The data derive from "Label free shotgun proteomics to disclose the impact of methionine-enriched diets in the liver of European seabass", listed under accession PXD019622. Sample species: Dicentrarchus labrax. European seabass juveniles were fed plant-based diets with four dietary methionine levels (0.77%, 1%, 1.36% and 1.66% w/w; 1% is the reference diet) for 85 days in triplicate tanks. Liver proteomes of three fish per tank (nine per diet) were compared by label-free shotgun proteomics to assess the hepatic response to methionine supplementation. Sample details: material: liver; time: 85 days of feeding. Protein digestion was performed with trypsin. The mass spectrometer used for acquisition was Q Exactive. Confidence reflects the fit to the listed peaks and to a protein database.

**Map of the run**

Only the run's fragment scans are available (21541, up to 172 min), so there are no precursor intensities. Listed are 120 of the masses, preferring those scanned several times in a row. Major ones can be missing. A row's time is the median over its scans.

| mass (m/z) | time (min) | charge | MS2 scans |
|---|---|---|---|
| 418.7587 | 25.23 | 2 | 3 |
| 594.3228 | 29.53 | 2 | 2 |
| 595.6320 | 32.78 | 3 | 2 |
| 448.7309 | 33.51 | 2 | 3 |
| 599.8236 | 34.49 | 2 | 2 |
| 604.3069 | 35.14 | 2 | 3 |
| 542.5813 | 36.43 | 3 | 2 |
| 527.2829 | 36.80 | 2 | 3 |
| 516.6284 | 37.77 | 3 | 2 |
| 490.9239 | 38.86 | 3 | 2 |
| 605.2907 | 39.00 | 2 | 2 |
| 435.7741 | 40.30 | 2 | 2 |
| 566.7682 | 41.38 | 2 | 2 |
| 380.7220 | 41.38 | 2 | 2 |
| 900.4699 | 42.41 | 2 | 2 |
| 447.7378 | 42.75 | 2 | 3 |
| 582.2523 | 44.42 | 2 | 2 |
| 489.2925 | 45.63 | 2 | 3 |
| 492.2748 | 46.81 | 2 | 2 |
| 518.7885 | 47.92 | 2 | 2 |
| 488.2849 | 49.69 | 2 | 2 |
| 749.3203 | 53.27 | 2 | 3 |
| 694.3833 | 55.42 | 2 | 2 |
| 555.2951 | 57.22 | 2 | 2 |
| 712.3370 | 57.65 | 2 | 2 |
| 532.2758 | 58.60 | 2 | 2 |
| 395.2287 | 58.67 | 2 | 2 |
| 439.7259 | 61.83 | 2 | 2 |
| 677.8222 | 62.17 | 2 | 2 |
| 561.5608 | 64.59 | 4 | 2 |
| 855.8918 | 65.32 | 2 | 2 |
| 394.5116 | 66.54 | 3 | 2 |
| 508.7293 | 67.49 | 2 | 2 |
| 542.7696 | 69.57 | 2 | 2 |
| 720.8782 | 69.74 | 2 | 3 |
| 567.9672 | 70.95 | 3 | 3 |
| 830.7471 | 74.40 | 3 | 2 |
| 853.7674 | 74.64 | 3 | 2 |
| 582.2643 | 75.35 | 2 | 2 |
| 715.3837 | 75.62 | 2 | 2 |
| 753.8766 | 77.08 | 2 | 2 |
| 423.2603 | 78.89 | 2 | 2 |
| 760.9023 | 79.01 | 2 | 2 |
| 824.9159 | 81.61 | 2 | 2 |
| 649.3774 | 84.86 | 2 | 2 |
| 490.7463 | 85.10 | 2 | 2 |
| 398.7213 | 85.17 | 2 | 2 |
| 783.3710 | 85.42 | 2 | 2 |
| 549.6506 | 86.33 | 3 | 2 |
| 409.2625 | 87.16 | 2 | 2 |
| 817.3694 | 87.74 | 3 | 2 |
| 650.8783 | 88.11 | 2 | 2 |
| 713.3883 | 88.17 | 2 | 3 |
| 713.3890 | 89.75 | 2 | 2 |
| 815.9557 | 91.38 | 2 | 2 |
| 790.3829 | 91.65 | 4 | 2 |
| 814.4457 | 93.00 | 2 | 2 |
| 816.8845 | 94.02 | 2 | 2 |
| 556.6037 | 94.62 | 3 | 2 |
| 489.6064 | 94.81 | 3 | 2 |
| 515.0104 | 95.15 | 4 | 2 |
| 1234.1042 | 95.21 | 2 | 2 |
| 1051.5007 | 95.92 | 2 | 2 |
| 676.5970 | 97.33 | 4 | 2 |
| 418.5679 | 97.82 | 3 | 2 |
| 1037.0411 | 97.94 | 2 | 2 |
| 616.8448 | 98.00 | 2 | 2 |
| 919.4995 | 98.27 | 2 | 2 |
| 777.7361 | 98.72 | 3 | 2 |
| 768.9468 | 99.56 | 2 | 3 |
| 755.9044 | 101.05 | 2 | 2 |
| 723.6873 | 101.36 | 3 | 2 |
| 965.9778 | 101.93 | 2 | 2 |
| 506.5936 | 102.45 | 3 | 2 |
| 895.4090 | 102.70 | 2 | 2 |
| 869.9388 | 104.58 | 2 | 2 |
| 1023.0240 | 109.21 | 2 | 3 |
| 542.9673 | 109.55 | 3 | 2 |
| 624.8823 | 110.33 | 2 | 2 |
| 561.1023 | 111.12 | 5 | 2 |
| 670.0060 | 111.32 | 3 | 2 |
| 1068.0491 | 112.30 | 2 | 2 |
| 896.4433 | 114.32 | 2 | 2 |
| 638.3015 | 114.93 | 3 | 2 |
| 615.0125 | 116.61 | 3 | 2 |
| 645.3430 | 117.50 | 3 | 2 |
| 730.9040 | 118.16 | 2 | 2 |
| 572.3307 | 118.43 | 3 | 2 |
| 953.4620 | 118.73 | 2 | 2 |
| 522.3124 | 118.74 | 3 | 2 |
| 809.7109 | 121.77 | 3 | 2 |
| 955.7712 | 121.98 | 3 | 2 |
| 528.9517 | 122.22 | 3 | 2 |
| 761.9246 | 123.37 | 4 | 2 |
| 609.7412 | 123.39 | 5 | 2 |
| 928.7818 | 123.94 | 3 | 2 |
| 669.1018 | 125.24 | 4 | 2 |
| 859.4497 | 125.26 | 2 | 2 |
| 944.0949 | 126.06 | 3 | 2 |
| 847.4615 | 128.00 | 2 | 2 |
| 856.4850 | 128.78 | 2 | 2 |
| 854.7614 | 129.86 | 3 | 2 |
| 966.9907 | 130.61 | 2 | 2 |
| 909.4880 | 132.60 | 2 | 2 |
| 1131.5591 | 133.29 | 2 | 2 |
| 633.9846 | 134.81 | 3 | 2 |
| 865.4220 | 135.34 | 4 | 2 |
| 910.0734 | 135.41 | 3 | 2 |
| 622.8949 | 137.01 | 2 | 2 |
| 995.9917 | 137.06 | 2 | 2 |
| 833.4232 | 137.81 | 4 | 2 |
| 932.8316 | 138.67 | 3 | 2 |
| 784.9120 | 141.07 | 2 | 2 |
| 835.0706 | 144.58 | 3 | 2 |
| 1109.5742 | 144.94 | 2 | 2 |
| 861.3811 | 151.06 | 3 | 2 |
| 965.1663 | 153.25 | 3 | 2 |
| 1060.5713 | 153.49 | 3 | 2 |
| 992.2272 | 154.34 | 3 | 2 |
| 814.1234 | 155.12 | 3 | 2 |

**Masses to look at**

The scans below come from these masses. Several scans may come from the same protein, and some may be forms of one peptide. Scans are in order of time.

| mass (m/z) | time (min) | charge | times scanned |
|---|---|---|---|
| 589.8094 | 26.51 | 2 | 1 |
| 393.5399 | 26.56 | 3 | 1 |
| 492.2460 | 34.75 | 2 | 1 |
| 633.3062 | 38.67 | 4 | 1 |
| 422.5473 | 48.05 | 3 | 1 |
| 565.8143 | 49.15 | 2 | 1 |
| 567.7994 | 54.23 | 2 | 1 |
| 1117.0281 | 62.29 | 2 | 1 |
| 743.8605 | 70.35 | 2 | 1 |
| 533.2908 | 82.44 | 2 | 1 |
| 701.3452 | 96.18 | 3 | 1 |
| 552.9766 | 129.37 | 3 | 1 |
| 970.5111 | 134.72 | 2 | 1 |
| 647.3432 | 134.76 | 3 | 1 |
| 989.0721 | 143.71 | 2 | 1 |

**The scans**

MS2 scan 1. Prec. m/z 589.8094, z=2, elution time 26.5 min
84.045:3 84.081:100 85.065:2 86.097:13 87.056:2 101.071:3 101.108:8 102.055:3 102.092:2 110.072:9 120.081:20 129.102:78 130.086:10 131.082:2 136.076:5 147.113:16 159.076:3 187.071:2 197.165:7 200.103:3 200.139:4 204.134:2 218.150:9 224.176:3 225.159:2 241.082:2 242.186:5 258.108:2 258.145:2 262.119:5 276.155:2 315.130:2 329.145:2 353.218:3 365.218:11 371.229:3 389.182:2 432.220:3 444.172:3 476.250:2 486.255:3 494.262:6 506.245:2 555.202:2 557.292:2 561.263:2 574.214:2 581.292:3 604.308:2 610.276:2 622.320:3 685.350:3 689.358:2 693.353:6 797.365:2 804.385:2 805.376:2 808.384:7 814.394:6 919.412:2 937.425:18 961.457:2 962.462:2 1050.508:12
Assigned peaks:
84.05	immonium E-H2O
84.08	immonium K-NH3
86.10	immonium L/I
101.07	immonium Q
101.11	a1
102.06	immonium E
120.08	immonium F
129.10	y1-H2O
130.09	y1-NH3
147.11	y1
159.08	DA-CO internal
187.07	DA internal
200.10	AQ internal
200.14	y2-H2O
218.15	y2
224.18	b2-H2O
225.16	b2-NH3
242.19	b2
258.11	QE internal
315.13	DAQ internal
329.15	AQE internal
353.22	b3-H2O
365.22	y3
371.23	b3
444.17	EDAQ internal
476.25	y4-H2O
486.26	b4
494.26	y4
557.29	b5
581.29	precursor-NH3²⁺
604.31	y5-H2O
622.32	y5
685.35	b6
693.35	y6
797.37	b7-NH3
808.38	y7
814.39	b7
919.41	y8-H2O
937.43	y8
961.46	b8
1050.51	y9
Leading candidate: KLEDAQEFAK - strong
Source protein: Trans-1,2-dihydrobenzene-1,2-diol dehydrogenase (dhdh.2, A0A8P4K8B3)

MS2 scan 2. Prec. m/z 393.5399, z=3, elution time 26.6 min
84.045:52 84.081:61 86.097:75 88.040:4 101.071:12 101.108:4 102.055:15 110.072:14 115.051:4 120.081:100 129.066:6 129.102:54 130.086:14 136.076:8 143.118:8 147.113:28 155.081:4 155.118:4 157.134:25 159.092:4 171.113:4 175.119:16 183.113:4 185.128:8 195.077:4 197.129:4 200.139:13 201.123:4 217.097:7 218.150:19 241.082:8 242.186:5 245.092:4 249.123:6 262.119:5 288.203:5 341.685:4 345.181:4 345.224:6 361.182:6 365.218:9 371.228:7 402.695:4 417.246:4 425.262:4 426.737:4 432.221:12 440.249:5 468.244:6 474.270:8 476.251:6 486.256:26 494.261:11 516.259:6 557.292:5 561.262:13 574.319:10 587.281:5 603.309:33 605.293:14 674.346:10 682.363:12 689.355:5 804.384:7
The same neutral mass as scan 1, at another charge and at about the same time. The peaks in common include that scan's b2, b3, b4, b5, y1, y2, y3 and y4.
Assigned peaks:
84.05	immonium E-H2O
84.08	immonium K-NH3
86.10	immonium L/I
88.04	immonium D
101.07	immonium Q
101.11	a1
102.06	immonium E
120.08	immonium F
129.10	y1-H2O
130.09	y1-NH3
147.11	y1
183.11	y3²⁺
200.14	y2-H2O
201.12	y2-NH3
218.15	y2
242.19	b2
365.22	y3
371.23	b3
468.24	b4-H2O
476.25	y4-H2O
486.26	b4
494.26	y4
557.29	b5
605.29	y5-NH3
Leading candidate: KLEDAQEFAK - very strong
Source protein: Trans-1,2-dihydrobenzene-1,2-diol dehydrogenase (dhdh.2, A0A8P4K8B3)

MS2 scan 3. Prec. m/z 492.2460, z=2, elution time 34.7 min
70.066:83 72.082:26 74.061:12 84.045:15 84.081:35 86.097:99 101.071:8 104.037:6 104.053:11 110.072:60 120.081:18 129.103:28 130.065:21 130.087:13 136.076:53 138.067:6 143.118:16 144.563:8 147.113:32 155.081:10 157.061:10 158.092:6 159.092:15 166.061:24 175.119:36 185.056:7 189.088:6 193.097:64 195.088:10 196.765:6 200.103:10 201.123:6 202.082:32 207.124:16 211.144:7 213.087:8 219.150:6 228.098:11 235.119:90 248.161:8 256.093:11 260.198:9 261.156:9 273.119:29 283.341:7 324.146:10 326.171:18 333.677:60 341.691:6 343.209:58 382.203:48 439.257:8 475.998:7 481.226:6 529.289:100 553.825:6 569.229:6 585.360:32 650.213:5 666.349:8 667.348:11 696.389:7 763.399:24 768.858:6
Assigned peaks:
70.07	immonium P
110.07	immonium H
136.08	immonium Y
158.09	y1-NH3
159.09	immonium W
175.12	y1
193.10	a2
207.12	PH-CO internal
235.12	PH internal
324.15	HW internal
333.68	y5²⁺
343.21	y3
382.20	y6²⁺
529.29	y4
666.35	y5
763.40	y6
Leading candidate: GYPHWPAR - moderate
Source protein: PWWP domain-containing protein (LOC127357408, A0A8P4KNT8), if the peptide is right

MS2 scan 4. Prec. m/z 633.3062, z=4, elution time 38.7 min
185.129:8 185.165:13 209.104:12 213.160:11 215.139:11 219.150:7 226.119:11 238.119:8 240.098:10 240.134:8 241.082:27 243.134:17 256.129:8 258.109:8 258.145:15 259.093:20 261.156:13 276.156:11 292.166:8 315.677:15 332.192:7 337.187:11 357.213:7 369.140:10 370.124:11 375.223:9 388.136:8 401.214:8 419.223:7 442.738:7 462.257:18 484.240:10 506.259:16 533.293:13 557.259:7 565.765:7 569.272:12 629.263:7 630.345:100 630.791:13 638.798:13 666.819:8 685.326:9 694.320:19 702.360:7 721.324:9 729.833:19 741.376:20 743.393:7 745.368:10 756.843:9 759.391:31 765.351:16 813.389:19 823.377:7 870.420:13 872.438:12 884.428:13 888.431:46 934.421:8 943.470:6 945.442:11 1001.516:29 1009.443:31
Assigned peaks:
185.13	AI internal
215.14	IE-CO internal
238.12	PAS-H2O internal
240.10	EQ-H2O internal
241.08	EE-H2O internal
243.13	IE internal
256.13	PAS internal
258.11	EQ internal
258.15	y2-H2O
259.09	EE internal
276.16	y2
315.68	y6²⁺
357.21	b3
370.12	EEE-H2O internal
375.22	y3
388.14	EEE internal
462.26	y4
484.24	PASVE internal
533.29	y5
565.77	b9²⁺
630.35	y6
694.32	b11²⁺
721.32	b12-NH3²⁺
729.83	b12²⁺
741.38	y7-H2O
743.39	b6
756.84	b13-NH3²⁺
759.39	y7
765.35	b13²⁺
870.42	y8-H2O
872.44	b7
888.43	y8
1001.52	y9
Leading candidate: KVEKEEEEEEQAAIEEPASVEK - very strong
Source protein: 'Keratin, type II cytoskeletal 8' (KRT8, E6ZFH1)

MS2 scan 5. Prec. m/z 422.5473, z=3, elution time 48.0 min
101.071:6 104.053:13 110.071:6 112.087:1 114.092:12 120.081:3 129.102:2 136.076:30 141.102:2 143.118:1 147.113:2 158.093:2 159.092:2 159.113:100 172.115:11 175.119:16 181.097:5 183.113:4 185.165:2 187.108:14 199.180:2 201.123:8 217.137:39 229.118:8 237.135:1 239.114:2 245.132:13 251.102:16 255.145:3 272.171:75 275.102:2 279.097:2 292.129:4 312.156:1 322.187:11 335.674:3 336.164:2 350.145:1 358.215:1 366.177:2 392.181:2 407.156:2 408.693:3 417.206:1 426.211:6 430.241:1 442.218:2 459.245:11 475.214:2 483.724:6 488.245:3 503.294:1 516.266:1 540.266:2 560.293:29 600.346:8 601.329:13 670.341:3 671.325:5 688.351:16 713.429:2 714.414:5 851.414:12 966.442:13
Assigned peaks: no ion series assigned
Leading candidate: unidentified

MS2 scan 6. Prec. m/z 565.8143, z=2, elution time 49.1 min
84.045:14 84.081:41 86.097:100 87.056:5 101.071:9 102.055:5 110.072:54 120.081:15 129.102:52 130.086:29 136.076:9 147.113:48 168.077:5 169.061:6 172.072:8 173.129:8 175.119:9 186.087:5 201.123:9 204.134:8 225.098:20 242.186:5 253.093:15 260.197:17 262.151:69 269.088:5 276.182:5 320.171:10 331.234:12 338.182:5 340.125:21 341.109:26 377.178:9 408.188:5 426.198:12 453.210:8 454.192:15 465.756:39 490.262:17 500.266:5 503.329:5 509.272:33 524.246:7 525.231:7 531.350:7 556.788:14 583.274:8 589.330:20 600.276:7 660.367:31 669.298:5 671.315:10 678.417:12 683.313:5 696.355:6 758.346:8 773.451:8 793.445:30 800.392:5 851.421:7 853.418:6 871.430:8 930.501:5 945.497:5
Assigned peaks:
84.08	immonium K-NH3
86.10	immonium L/I
110.07	immonium H
120.08	immonium F
129.10	y1-H2O
130.09	y1-NH3
147.11	y1
173.13	a2
201.12	b2
225.10	SH internal
242.19	y2-H2O
253.09	HD internal
260.20	y2
320.17	b3-H2O
331.23	y3
338.18	b3
340.13	SHD internal
453.21	b4
465.76	y8²⁺
500.27	y9-H2O²⁺
509.27	y9²⁺
531.35	y5
600.28	b5
678.42	y6
683.31	b6-H2O
793.45	y7
800.39	b7
853.42	b8-H2O
871.43	b8
930.50	y8
Leading candidate: ISHDFTVALK - very strong
Source protein: Trans-1,2-dihydrobenzene-1,2-diol dehydrogenase (dhdh.2, A0A8P4K8B3)
Further peaks fit a co-eluting peptide: QGGDLAVIDSR [z=2] - y1 175.12, b2 186.09, y2 262.15, y3 377.18, y4 490.26, y5 589.33, y6 660.37, y7 773.45, y9 945.50

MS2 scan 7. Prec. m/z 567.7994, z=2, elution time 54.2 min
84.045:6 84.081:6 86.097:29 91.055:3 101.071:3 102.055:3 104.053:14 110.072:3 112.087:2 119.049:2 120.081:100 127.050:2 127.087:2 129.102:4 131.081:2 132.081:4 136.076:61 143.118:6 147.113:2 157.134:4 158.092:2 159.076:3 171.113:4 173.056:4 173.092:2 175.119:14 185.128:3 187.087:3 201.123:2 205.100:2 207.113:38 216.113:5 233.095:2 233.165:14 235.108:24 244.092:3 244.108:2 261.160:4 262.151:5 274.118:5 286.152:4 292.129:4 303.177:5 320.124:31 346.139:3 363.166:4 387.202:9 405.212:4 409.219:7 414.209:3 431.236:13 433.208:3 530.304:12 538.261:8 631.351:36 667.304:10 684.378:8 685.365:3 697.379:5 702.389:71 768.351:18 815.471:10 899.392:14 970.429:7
Assigned peaks:
84.05	immonium Q-NH3
86.10	immonium L/I
101.07	immonium Q
112.09	immonium R-NH3
120.08	immonium F
157.13	IA-CO internal
158.09	y1-NH3
173.06	b2
173.09	AT internal
175.12	y1
185.13	IA internal
201.12	TV internal
233.17	FI-CO internal
261.16	FI internal
286.15	y2-NH3
292.13	a3
303.18	y2
320.12	b3
405.21	a4
414.21	y3-NH3
431.24	y3
433.21	b4
530.30	y4
631.35	y5
684.38	y6-H2O
685.37	y6-NH3
702.39	y6
815.47	y7
Leading candidate: GDFIATVQQR - very strong
Source protein: a variant or close relative of Malate dehydrogenase (LOC127355049, A0A8C4E2L8)
Further peaks fit a co-eluting peptide: YAMTEEFSR [z=2] - b2 235.11, y2 262.15, y3 409.22, y4 538.26, y5 667.30, y6 768.35, y7 899.39, y8 970.43

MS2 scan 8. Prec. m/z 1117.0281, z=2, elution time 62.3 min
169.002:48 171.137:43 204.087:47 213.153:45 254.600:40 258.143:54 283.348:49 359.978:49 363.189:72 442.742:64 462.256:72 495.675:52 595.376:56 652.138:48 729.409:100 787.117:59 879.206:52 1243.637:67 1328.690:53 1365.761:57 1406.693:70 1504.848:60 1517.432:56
Assigned peaks:
258.14	y2-H2O
363.19	y3
462.26	y4
729.41	y7
1243.64	y11
1406.69	y12
Leading candidate: FTSYEQAYKPC[+57.0215]EPGLVSEK - strong
Source protein: Spectrin beta chain (sptbn2, A0A8C4DBY1)

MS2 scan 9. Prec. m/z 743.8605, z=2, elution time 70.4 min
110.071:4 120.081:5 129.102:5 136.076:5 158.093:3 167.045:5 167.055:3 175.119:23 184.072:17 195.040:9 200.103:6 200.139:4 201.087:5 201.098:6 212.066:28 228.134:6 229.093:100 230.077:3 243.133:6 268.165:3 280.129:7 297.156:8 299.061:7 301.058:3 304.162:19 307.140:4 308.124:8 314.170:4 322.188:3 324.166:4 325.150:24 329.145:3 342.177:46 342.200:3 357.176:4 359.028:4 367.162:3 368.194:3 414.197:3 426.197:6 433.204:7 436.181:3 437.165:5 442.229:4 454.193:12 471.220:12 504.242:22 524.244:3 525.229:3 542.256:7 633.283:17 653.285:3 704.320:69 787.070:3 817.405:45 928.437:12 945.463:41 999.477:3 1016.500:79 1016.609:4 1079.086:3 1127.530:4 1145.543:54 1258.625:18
Assigned peaks:
158.09	y1-NH3
175.12	y1
200.10	AQ internal
200.14	NL-CO internal
201.09	EA internal
201.10	a2
212.07	b2-NH3
228.13	NL internal
229.09	b2
243.13	LE internal
304.16	y2
314.17	LEA internal
324.17	b3-H2O
325.15	b3-NH3
329.15	EAQ internal
342.18	b3
357.18	NLE internal
433.20	y3
442.23	LEAQ internal
454.19	b4-NH3
471.22	b4
504.24	y4
524.24	b5-H2O
525.23	b5-NH3
542.26	b5
633.28	y5
653.29	b6-NH3
704.32	y6
817.41	y7
928.44	y8-NH3
945.46	y8
999.48	y9-NH3
1016.50	y9
1127.53	y10-H2O
1145.54	y10
1258.63	y11
Leading candidate: NNLEAQIAEAEER - very strong
Source protein: 'Keratin, type II cytoskeletal 8' (KRT8, E6ZFH1)

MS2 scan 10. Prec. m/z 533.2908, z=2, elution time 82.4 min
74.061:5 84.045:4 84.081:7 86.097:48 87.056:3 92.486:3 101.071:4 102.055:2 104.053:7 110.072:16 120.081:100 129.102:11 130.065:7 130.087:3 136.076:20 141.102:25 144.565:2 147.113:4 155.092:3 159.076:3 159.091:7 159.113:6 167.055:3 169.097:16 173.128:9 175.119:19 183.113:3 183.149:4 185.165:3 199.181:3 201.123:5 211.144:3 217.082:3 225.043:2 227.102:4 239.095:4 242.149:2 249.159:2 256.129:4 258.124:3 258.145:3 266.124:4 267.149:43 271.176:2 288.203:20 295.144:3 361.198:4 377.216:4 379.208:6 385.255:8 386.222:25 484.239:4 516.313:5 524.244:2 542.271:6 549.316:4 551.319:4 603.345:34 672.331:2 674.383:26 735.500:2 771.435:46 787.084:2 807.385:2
Assigned peaks:
84.05	immonium E-H2O
86.10	immonium L/I
102.06	immonium E
120.08	immonium F
141.10	PA-CO internal
159.08	AS internal
169.10	PA internal
175.12	y1
256.13	PAS internal
258.15	ASV internal
267.15	a2
271.18	y2-NH3
288.20	y2
295.14	b2
377.22	y7-H2O²⁺
386.22	y7²⁺
484.24	PASVE internal
516.31	y4
603.35	y5
674.38	y6
771.44	y7
Leading candidate: FFPASVEIR - very strong
Source protein: Trans-1,2-dihydrobenzene-1,2-diol dehydrogenase (dhdh.2, A0A8P4K8B3)

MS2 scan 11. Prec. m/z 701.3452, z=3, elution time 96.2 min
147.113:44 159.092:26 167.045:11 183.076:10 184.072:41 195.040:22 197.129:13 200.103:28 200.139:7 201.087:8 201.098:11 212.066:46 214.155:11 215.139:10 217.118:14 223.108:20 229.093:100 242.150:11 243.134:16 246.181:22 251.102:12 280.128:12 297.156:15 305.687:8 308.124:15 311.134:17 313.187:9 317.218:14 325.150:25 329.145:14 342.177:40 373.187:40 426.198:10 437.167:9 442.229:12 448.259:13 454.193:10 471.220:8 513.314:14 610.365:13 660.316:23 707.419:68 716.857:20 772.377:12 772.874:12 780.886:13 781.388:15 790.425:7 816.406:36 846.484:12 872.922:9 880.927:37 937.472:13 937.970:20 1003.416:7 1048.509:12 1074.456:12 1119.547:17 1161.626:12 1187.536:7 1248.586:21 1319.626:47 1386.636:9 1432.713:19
Compared with scan 9, the neutral mass is about 615.31 Da heavier. Shared peaks include scan 9's b2, b3 and b4. Moved by the same mass: that scan's y1 to 790.43 (y7 here), y3 to 1048.51 (y9 here), y4 to 1119.55 (y10 here), y5 to 1248.59 (y11 here), y6 to 1319.63 (y12 here).
Assigned peaks:
147.11	y1
183.08	EA-H2O internal
200.10	AQ internal
201.09	EA internal
201.10	a2
212.07	b2-NH3
214.16	QI-CO internal
215.14	LE-CO internal
229.09	b2
242.15	QI internal
243.13	LE internal
246.18	y2
311.13	EAQ-H2O internal
313.19	AQI internal
317.22	y3
325.15	b3-NH3
329.15	EAQ internal
342.18	b3
442.23	LEAQ internal
448.26	y4
454.19	b4-NH3
471.22	b4
660.32	y12²⁺
716.86	y13²⁺
772.38	y14-NH3²⁺
772.87	y14-NH3²⁺ iso1
780.89	y14²⁺
781.39	y14²⁺ iso1
790.43	y7
816.41	y15²⁺
880.93	y16²⁺
937.47	y17²⁺
937.97	y17²⁺ iso1
1048.51	y9
1119.55	y10
1248.59	y11
1319.63	y12
1432.71	y13
Leading candidate: NNLEAQIAEAEERGEMAVK - very strong
Source protein: 'Keratin, type II cytoskeletal 8' (KRT8, E6ZFH1)

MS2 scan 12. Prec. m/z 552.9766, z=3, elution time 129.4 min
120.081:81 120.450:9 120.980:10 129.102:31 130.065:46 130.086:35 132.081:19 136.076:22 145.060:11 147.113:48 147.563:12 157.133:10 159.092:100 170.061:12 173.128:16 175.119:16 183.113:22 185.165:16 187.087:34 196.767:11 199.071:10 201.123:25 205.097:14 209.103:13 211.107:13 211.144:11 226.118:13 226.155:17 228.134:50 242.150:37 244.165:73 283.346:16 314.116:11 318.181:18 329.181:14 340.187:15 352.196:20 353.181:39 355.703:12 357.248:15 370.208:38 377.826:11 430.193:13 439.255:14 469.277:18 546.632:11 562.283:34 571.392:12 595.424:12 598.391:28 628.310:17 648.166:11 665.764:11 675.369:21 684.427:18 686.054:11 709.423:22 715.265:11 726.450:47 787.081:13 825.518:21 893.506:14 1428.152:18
Assigned peaks:
129.10	y1-H2O
130.09	y1-NH3
147.11	y1
159.09	immonium W
211.11	b2-NH3
226.16	y2-H2O
228.13	b2
244.17	y2
329.18	b3
357.25	y3
370.21	QLQ internal
469.28	VQLQ internal
598.39	y5
628.31	b6-H2O
709.42	y6-NH3
726.45	y6
825.52	y7
Leading candidate: LNTVSMWVQLQIPK - very strong
Source protein: Proteasome activator complex subunit 1 (psme1, A0A8C4DS45)

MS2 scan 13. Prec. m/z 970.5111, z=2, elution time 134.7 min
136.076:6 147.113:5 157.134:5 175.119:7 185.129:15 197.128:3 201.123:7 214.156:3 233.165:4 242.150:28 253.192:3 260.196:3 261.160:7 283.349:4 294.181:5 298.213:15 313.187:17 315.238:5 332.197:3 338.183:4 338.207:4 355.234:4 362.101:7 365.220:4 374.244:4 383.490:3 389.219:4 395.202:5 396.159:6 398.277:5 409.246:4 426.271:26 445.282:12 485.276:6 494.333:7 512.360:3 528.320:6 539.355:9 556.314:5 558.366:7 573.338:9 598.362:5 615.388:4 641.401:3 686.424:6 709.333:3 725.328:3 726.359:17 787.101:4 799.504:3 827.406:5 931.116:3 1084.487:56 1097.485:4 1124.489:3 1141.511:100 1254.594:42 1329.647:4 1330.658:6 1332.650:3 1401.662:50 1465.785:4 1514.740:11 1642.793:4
Assigned peaks:
136.08	immonium Y
157.13	a2
175.12	y1
185.13	b2
214.16	LQ-CO internal
233.17	IF-CO internal
242.15	LQ internal
261.16	IF internal
298.21	b3
313.19	ALQ internal
338.18	y2
355.23	LQI internal
374.24	IFL internal
389.22	QIF internal
398.28	a4
409.25	b4-NH3
426.27	b4
539.36	b5
686.42	b6
709.33	y5-NH3
726.36	y5
799.50	b7
827.41	y6
1084.49	y8
1124.49	y9-NH3
1141.51	y9
1254.59	y10
1401.66	y11
1514.74	y12
1642.79	y13
Leading candidate: LALQIFLGPC[+57.0215]TPYQYR - very strong
Source protein: Flavin-containing monooxygenase (LOC127350579, A0A8C4DPE2)

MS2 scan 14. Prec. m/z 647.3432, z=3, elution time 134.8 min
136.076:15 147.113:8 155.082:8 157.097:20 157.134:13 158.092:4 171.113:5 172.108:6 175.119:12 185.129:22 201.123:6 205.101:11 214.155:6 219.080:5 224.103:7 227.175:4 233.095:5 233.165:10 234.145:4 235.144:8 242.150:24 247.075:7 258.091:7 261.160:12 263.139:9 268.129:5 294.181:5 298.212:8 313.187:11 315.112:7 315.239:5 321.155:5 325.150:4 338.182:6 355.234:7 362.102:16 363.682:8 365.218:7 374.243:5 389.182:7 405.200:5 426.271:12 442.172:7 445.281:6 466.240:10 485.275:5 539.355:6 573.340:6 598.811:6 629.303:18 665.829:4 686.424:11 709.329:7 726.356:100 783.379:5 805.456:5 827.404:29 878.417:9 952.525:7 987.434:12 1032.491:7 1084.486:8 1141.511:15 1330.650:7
The same neutral mass as scan 13, at another charge and at about the same time. Recurring here: scan 13's b5, b6, y1, y2, y5, y6, y8 and y9.
Assigned peaks:
136.08	immonium Y
155.08	GP internal
157.13	a2
158.09	y1-NH3
171.11	LG internal
175.12	y1
185.13	b2
214.16	LQ-CO internal
233.17	IF-CO internal
242.15	LQ internal
258.09	PC[+57.0215] internal
261.16	IF internal
298.21	b3
313.19	ALQ internal
315.11	GPC[+57.0215] internal
321.16	y2-NH3
338.18	y2
355.23	LQI internal
363.68	y5²⁺
374.24	IFL internal
389.18	PYQ internal
405.20	y6-H2O²⁺
426.27	b4
466.24	y3
539.36	b5
629.30	y4
686.42	b6
709.33	y5-NH3
726.36	y5
827.40	y6
987.43	y7
1084.49	y8
1141.51	y9
Leading candidate: LALQIFLGPC[+57.0215]TPYQYR - very strong
Source protein: Flavin-containing monooxygenase (LOC127350579, A0A8C4DPE2)

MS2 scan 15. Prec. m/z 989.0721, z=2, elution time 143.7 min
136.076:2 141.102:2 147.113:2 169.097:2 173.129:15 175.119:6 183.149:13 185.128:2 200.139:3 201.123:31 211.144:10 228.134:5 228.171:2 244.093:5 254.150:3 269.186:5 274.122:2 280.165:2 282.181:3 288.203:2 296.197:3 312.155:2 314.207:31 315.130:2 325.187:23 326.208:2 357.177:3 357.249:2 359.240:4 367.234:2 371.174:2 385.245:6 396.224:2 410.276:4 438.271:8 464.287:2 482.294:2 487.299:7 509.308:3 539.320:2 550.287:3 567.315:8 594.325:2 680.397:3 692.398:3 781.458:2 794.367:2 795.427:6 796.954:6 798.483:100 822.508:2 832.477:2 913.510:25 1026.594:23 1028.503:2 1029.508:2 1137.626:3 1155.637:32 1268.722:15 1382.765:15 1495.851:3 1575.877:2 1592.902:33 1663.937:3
Assigned peaks:
141.10	AP-CO internal
169.10	AP internal
173.13	a2
175.12	y1
183.15	PL-CO internal
185.13	LA internal
200.14	LN-CO internal
201.12	b2
211.14	PL internal
228.13	LN internal
282.18	LAP internal
288.20	y2
296.20	b3-H2O
314.21	b3
325.19	PLN internal
357.18	NLE internal
357.25	a4
359.24	y3
367.23	b4-H2O
385.25	b4
396.22	APLN internal
438.27	PLNL internal
464.29	b5-H2O
482.29	b5
487.30	y4
567.32	PLNLE internal
680.40	PLNLEI internal
692.40	b7-NH3
781.46	y7-NH3
796.95	y14²⁺
798.48	y7
822.51	b8
832.48	y15²⁺
913.51	y8
1026.59	y9
1137.63	y10-H2O
1155.64	y10
1268.72	y11
1382.77	y12
1495.85	y13
1575.88	y14-NH3
1592.90	y14
1663.94	y15
Leading candidate: SLLAPLNLEIDPTIQAIR - very strong
Source protein: 'Keratin, type II cytoskeletal 8' (KRT8, E6ZFH1)

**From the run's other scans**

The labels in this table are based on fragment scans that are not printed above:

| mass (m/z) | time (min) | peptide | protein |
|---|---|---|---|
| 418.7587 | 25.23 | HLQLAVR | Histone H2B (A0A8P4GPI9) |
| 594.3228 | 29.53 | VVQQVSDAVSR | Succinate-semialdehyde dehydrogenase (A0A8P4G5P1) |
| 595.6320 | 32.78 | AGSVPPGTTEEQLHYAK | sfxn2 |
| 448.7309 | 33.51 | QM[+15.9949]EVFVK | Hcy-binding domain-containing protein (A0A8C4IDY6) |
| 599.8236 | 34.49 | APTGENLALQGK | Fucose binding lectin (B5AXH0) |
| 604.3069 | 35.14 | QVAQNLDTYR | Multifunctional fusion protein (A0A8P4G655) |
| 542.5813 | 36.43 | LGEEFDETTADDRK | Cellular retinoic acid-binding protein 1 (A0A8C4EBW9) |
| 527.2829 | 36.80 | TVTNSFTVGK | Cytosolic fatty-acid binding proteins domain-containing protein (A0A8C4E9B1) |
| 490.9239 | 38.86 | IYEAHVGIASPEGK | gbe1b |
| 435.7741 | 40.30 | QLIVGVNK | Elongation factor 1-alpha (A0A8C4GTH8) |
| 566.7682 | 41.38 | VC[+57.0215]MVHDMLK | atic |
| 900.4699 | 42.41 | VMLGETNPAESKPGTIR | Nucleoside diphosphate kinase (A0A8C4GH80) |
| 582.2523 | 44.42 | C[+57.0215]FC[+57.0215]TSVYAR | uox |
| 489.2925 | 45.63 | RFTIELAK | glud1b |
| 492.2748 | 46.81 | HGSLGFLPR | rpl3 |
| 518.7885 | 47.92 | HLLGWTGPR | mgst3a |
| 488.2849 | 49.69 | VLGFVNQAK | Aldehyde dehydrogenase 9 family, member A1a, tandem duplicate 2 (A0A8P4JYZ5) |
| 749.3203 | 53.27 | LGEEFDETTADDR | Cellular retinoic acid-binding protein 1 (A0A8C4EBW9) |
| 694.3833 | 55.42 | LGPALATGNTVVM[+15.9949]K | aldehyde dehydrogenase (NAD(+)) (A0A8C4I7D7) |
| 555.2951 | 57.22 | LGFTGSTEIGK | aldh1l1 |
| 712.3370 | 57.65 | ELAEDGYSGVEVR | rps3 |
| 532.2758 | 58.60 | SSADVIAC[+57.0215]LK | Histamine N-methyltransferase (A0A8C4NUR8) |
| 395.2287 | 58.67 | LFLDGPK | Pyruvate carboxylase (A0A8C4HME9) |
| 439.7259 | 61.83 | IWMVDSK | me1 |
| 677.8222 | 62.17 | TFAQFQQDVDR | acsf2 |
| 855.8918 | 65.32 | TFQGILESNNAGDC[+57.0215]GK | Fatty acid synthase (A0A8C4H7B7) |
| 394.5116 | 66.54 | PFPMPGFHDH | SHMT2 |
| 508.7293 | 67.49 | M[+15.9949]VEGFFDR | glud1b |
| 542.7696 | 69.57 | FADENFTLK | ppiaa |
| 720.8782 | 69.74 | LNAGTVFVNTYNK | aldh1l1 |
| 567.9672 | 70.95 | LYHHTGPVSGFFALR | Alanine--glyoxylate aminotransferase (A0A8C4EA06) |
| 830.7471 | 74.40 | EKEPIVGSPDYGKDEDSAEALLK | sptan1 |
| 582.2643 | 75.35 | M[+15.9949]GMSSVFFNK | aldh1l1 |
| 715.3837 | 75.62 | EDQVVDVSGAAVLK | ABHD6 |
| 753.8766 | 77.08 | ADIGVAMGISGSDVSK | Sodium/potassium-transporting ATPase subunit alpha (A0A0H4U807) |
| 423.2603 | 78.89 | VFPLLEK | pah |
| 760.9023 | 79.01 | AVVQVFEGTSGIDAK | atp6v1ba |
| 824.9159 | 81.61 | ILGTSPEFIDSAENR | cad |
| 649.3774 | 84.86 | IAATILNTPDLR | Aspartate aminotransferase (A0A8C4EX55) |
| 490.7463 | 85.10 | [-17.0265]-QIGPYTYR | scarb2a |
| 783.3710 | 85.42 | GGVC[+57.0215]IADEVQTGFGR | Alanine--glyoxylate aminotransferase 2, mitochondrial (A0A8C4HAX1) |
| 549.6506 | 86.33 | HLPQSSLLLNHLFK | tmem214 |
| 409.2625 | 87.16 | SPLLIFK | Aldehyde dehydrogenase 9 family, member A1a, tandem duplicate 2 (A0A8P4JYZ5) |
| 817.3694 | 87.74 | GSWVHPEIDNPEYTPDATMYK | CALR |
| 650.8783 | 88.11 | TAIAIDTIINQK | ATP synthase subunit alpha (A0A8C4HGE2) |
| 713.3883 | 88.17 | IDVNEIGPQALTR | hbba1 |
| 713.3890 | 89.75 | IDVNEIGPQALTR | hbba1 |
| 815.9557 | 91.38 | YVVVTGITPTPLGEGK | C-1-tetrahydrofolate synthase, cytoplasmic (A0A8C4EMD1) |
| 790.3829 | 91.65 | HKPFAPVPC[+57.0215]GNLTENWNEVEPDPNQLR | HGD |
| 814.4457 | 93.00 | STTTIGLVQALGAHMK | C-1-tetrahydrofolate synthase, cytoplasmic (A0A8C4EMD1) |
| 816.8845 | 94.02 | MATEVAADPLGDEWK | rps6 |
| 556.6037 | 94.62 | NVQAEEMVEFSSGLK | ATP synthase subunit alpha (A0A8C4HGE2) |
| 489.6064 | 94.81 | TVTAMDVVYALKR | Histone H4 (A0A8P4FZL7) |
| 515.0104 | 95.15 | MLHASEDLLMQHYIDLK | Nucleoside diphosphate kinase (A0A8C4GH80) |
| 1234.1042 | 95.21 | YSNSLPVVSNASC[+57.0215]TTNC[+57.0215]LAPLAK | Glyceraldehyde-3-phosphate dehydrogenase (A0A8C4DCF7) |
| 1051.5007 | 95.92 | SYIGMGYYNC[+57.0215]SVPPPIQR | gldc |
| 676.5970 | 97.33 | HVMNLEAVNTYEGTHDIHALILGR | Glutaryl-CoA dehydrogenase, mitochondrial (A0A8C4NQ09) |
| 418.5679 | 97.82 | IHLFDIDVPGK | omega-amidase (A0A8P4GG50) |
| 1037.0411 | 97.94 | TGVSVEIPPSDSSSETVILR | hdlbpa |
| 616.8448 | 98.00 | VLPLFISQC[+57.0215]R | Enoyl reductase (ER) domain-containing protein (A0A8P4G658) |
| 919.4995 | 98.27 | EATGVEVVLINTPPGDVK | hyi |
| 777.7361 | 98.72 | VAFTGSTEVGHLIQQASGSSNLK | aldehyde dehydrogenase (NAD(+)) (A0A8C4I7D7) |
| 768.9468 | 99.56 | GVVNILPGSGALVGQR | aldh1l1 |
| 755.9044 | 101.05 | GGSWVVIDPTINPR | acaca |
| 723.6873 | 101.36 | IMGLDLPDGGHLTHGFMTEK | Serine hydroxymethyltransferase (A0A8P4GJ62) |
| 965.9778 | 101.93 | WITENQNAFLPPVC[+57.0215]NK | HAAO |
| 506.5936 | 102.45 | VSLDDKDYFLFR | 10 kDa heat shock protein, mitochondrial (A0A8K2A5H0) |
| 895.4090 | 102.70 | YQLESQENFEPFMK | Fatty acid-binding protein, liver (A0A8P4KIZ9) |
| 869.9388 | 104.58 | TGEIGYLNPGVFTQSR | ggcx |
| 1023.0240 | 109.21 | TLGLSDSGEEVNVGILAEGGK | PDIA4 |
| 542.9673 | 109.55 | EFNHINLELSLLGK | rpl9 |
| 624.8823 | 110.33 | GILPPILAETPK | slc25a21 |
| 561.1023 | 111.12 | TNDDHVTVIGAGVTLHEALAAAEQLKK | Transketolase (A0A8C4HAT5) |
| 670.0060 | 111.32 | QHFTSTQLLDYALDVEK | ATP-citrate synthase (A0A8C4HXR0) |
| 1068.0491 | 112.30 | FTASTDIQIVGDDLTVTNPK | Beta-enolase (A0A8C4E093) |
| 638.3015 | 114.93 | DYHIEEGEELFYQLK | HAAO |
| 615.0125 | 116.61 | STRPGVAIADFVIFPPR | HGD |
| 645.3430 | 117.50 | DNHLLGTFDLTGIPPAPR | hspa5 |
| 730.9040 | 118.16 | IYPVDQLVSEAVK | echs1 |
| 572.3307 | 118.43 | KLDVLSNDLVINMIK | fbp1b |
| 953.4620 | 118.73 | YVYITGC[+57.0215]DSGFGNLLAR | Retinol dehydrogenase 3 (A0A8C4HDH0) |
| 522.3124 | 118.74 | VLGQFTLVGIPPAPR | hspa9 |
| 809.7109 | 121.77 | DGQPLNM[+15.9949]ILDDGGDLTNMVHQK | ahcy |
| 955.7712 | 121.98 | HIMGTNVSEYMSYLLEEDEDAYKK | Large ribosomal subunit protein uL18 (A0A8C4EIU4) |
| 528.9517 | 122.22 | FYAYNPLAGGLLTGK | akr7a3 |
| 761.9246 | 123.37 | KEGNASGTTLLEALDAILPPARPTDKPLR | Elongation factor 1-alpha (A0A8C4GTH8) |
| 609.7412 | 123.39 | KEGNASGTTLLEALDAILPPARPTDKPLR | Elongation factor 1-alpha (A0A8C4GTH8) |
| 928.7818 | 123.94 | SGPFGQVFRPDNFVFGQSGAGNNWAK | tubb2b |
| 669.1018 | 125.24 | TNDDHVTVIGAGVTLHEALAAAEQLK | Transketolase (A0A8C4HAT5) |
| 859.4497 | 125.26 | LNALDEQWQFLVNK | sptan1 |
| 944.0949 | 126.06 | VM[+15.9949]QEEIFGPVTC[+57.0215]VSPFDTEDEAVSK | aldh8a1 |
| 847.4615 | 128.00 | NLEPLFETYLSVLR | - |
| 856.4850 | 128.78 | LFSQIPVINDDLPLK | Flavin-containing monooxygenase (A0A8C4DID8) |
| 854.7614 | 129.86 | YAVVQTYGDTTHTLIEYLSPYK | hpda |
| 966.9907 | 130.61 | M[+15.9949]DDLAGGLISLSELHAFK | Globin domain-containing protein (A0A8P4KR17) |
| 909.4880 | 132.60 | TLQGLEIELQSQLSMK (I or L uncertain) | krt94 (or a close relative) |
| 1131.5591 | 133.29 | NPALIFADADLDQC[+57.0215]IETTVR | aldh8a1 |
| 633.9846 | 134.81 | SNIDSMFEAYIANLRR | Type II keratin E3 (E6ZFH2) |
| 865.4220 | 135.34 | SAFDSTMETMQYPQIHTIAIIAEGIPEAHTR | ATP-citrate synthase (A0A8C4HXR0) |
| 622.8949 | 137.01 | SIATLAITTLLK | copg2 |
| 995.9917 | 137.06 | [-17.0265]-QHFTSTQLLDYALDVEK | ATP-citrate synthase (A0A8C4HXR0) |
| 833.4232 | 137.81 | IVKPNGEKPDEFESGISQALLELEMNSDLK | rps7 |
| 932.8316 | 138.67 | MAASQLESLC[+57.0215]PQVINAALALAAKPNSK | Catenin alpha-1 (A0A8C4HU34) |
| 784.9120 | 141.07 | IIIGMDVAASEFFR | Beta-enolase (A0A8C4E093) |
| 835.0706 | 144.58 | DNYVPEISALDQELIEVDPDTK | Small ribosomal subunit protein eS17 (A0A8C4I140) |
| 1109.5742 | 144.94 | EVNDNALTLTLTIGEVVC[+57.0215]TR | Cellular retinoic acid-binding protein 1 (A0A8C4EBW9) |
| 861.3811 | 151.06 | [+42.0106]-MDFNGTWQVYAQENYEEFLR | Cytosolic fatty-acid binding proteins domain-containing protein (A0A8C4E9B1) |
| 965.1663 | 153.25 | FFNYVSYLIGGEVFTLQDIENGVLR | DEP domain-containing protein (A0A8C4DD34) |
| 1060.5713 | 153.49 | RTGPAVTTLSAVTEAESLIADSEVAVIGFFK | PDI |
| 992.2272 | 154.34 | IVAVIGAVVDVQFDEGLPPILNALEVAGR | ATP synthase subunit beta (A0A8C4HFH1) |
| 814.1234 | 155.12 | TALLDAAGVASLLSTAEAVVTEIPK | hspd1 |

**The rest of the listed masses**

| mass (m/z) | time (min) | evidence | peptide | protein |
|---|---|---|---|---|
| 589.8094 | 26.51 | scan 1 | KLEDAQEFAK | dhdh.2 |
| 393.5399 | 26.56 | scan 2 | KLEDAQEFAK | dhdh.2 |
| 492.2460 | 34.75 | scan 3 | GYPHWPAR (uncertain) | PWWP domain-containing protein (A0A8P4KNT8), if the peptide is right |
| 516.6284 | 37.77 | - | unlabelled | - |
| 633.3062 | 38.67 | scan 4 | KVEKEEEEEEQAAIEEPASVEK | KRT8 |
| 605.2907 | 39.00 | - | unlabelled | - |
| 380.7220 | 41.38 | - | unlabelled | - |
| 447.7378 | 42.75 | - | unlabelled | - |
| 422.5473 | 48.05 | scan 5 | unlabelled | - |
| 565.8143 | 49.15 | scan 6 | ISHDFTVALK | dhdh.2 |
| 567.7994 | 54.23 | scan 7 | GDFIATVQQR | a variant or close relative of Malate dehydrogenase (A0A8C4E2L8) |
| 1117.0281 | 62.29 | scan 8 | FTSYEQAYKPC[+57.0215]EPGLVSEK | sptbn2 |
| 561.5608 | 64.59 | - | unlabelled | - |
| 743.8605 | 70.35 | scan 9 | NNLEAQIAEAEER | KRT8 |
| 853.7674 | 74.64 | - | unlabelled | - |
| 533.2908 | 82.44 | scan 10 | FFPASVEIR | dhdh.2 |
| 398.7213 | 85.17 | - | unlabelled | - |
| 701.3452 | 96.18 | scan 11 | NNLEAQIAEAEERGEMAVK | KRT8 |
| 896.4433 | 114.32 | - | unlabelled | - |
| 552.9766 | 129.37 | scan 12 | LNTVSMWVQLQIPK | psme1 |
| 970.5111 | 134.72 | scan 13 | LALQIFLGPC[+57.0215]TPYQYR | Flavin-containing monooxygenase (A0A8C4DPE2) |
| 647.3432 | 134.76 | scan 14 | LALQIFLGPC[+57.0215]TPYQYR | Flavin-containing monooxygenase (A0A8C4DPE2) |
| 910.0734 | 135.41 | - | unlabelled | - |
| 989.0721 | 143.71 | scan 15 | SLLAPLNLEIDPTIQAIR | KRT8 |

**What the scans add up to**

- Scans 1, 2, 6 and 10: 3 peptides of Trans-1,2-dihydrobenzene-1,2-diol dehydrogenase (dhdh.2, A0A8P4K8B3). These scans cover residues 13-22, 38-47 and 128-136 of its 334 residues.
- Scans 4, 9, 11 and 15: 4 peptides of 'Keratin, type II cytoskeletal 8' (KRT8, E6ZFH1). These scans cover residues 114-131, 372-390 and 520-541 of its 557 residues.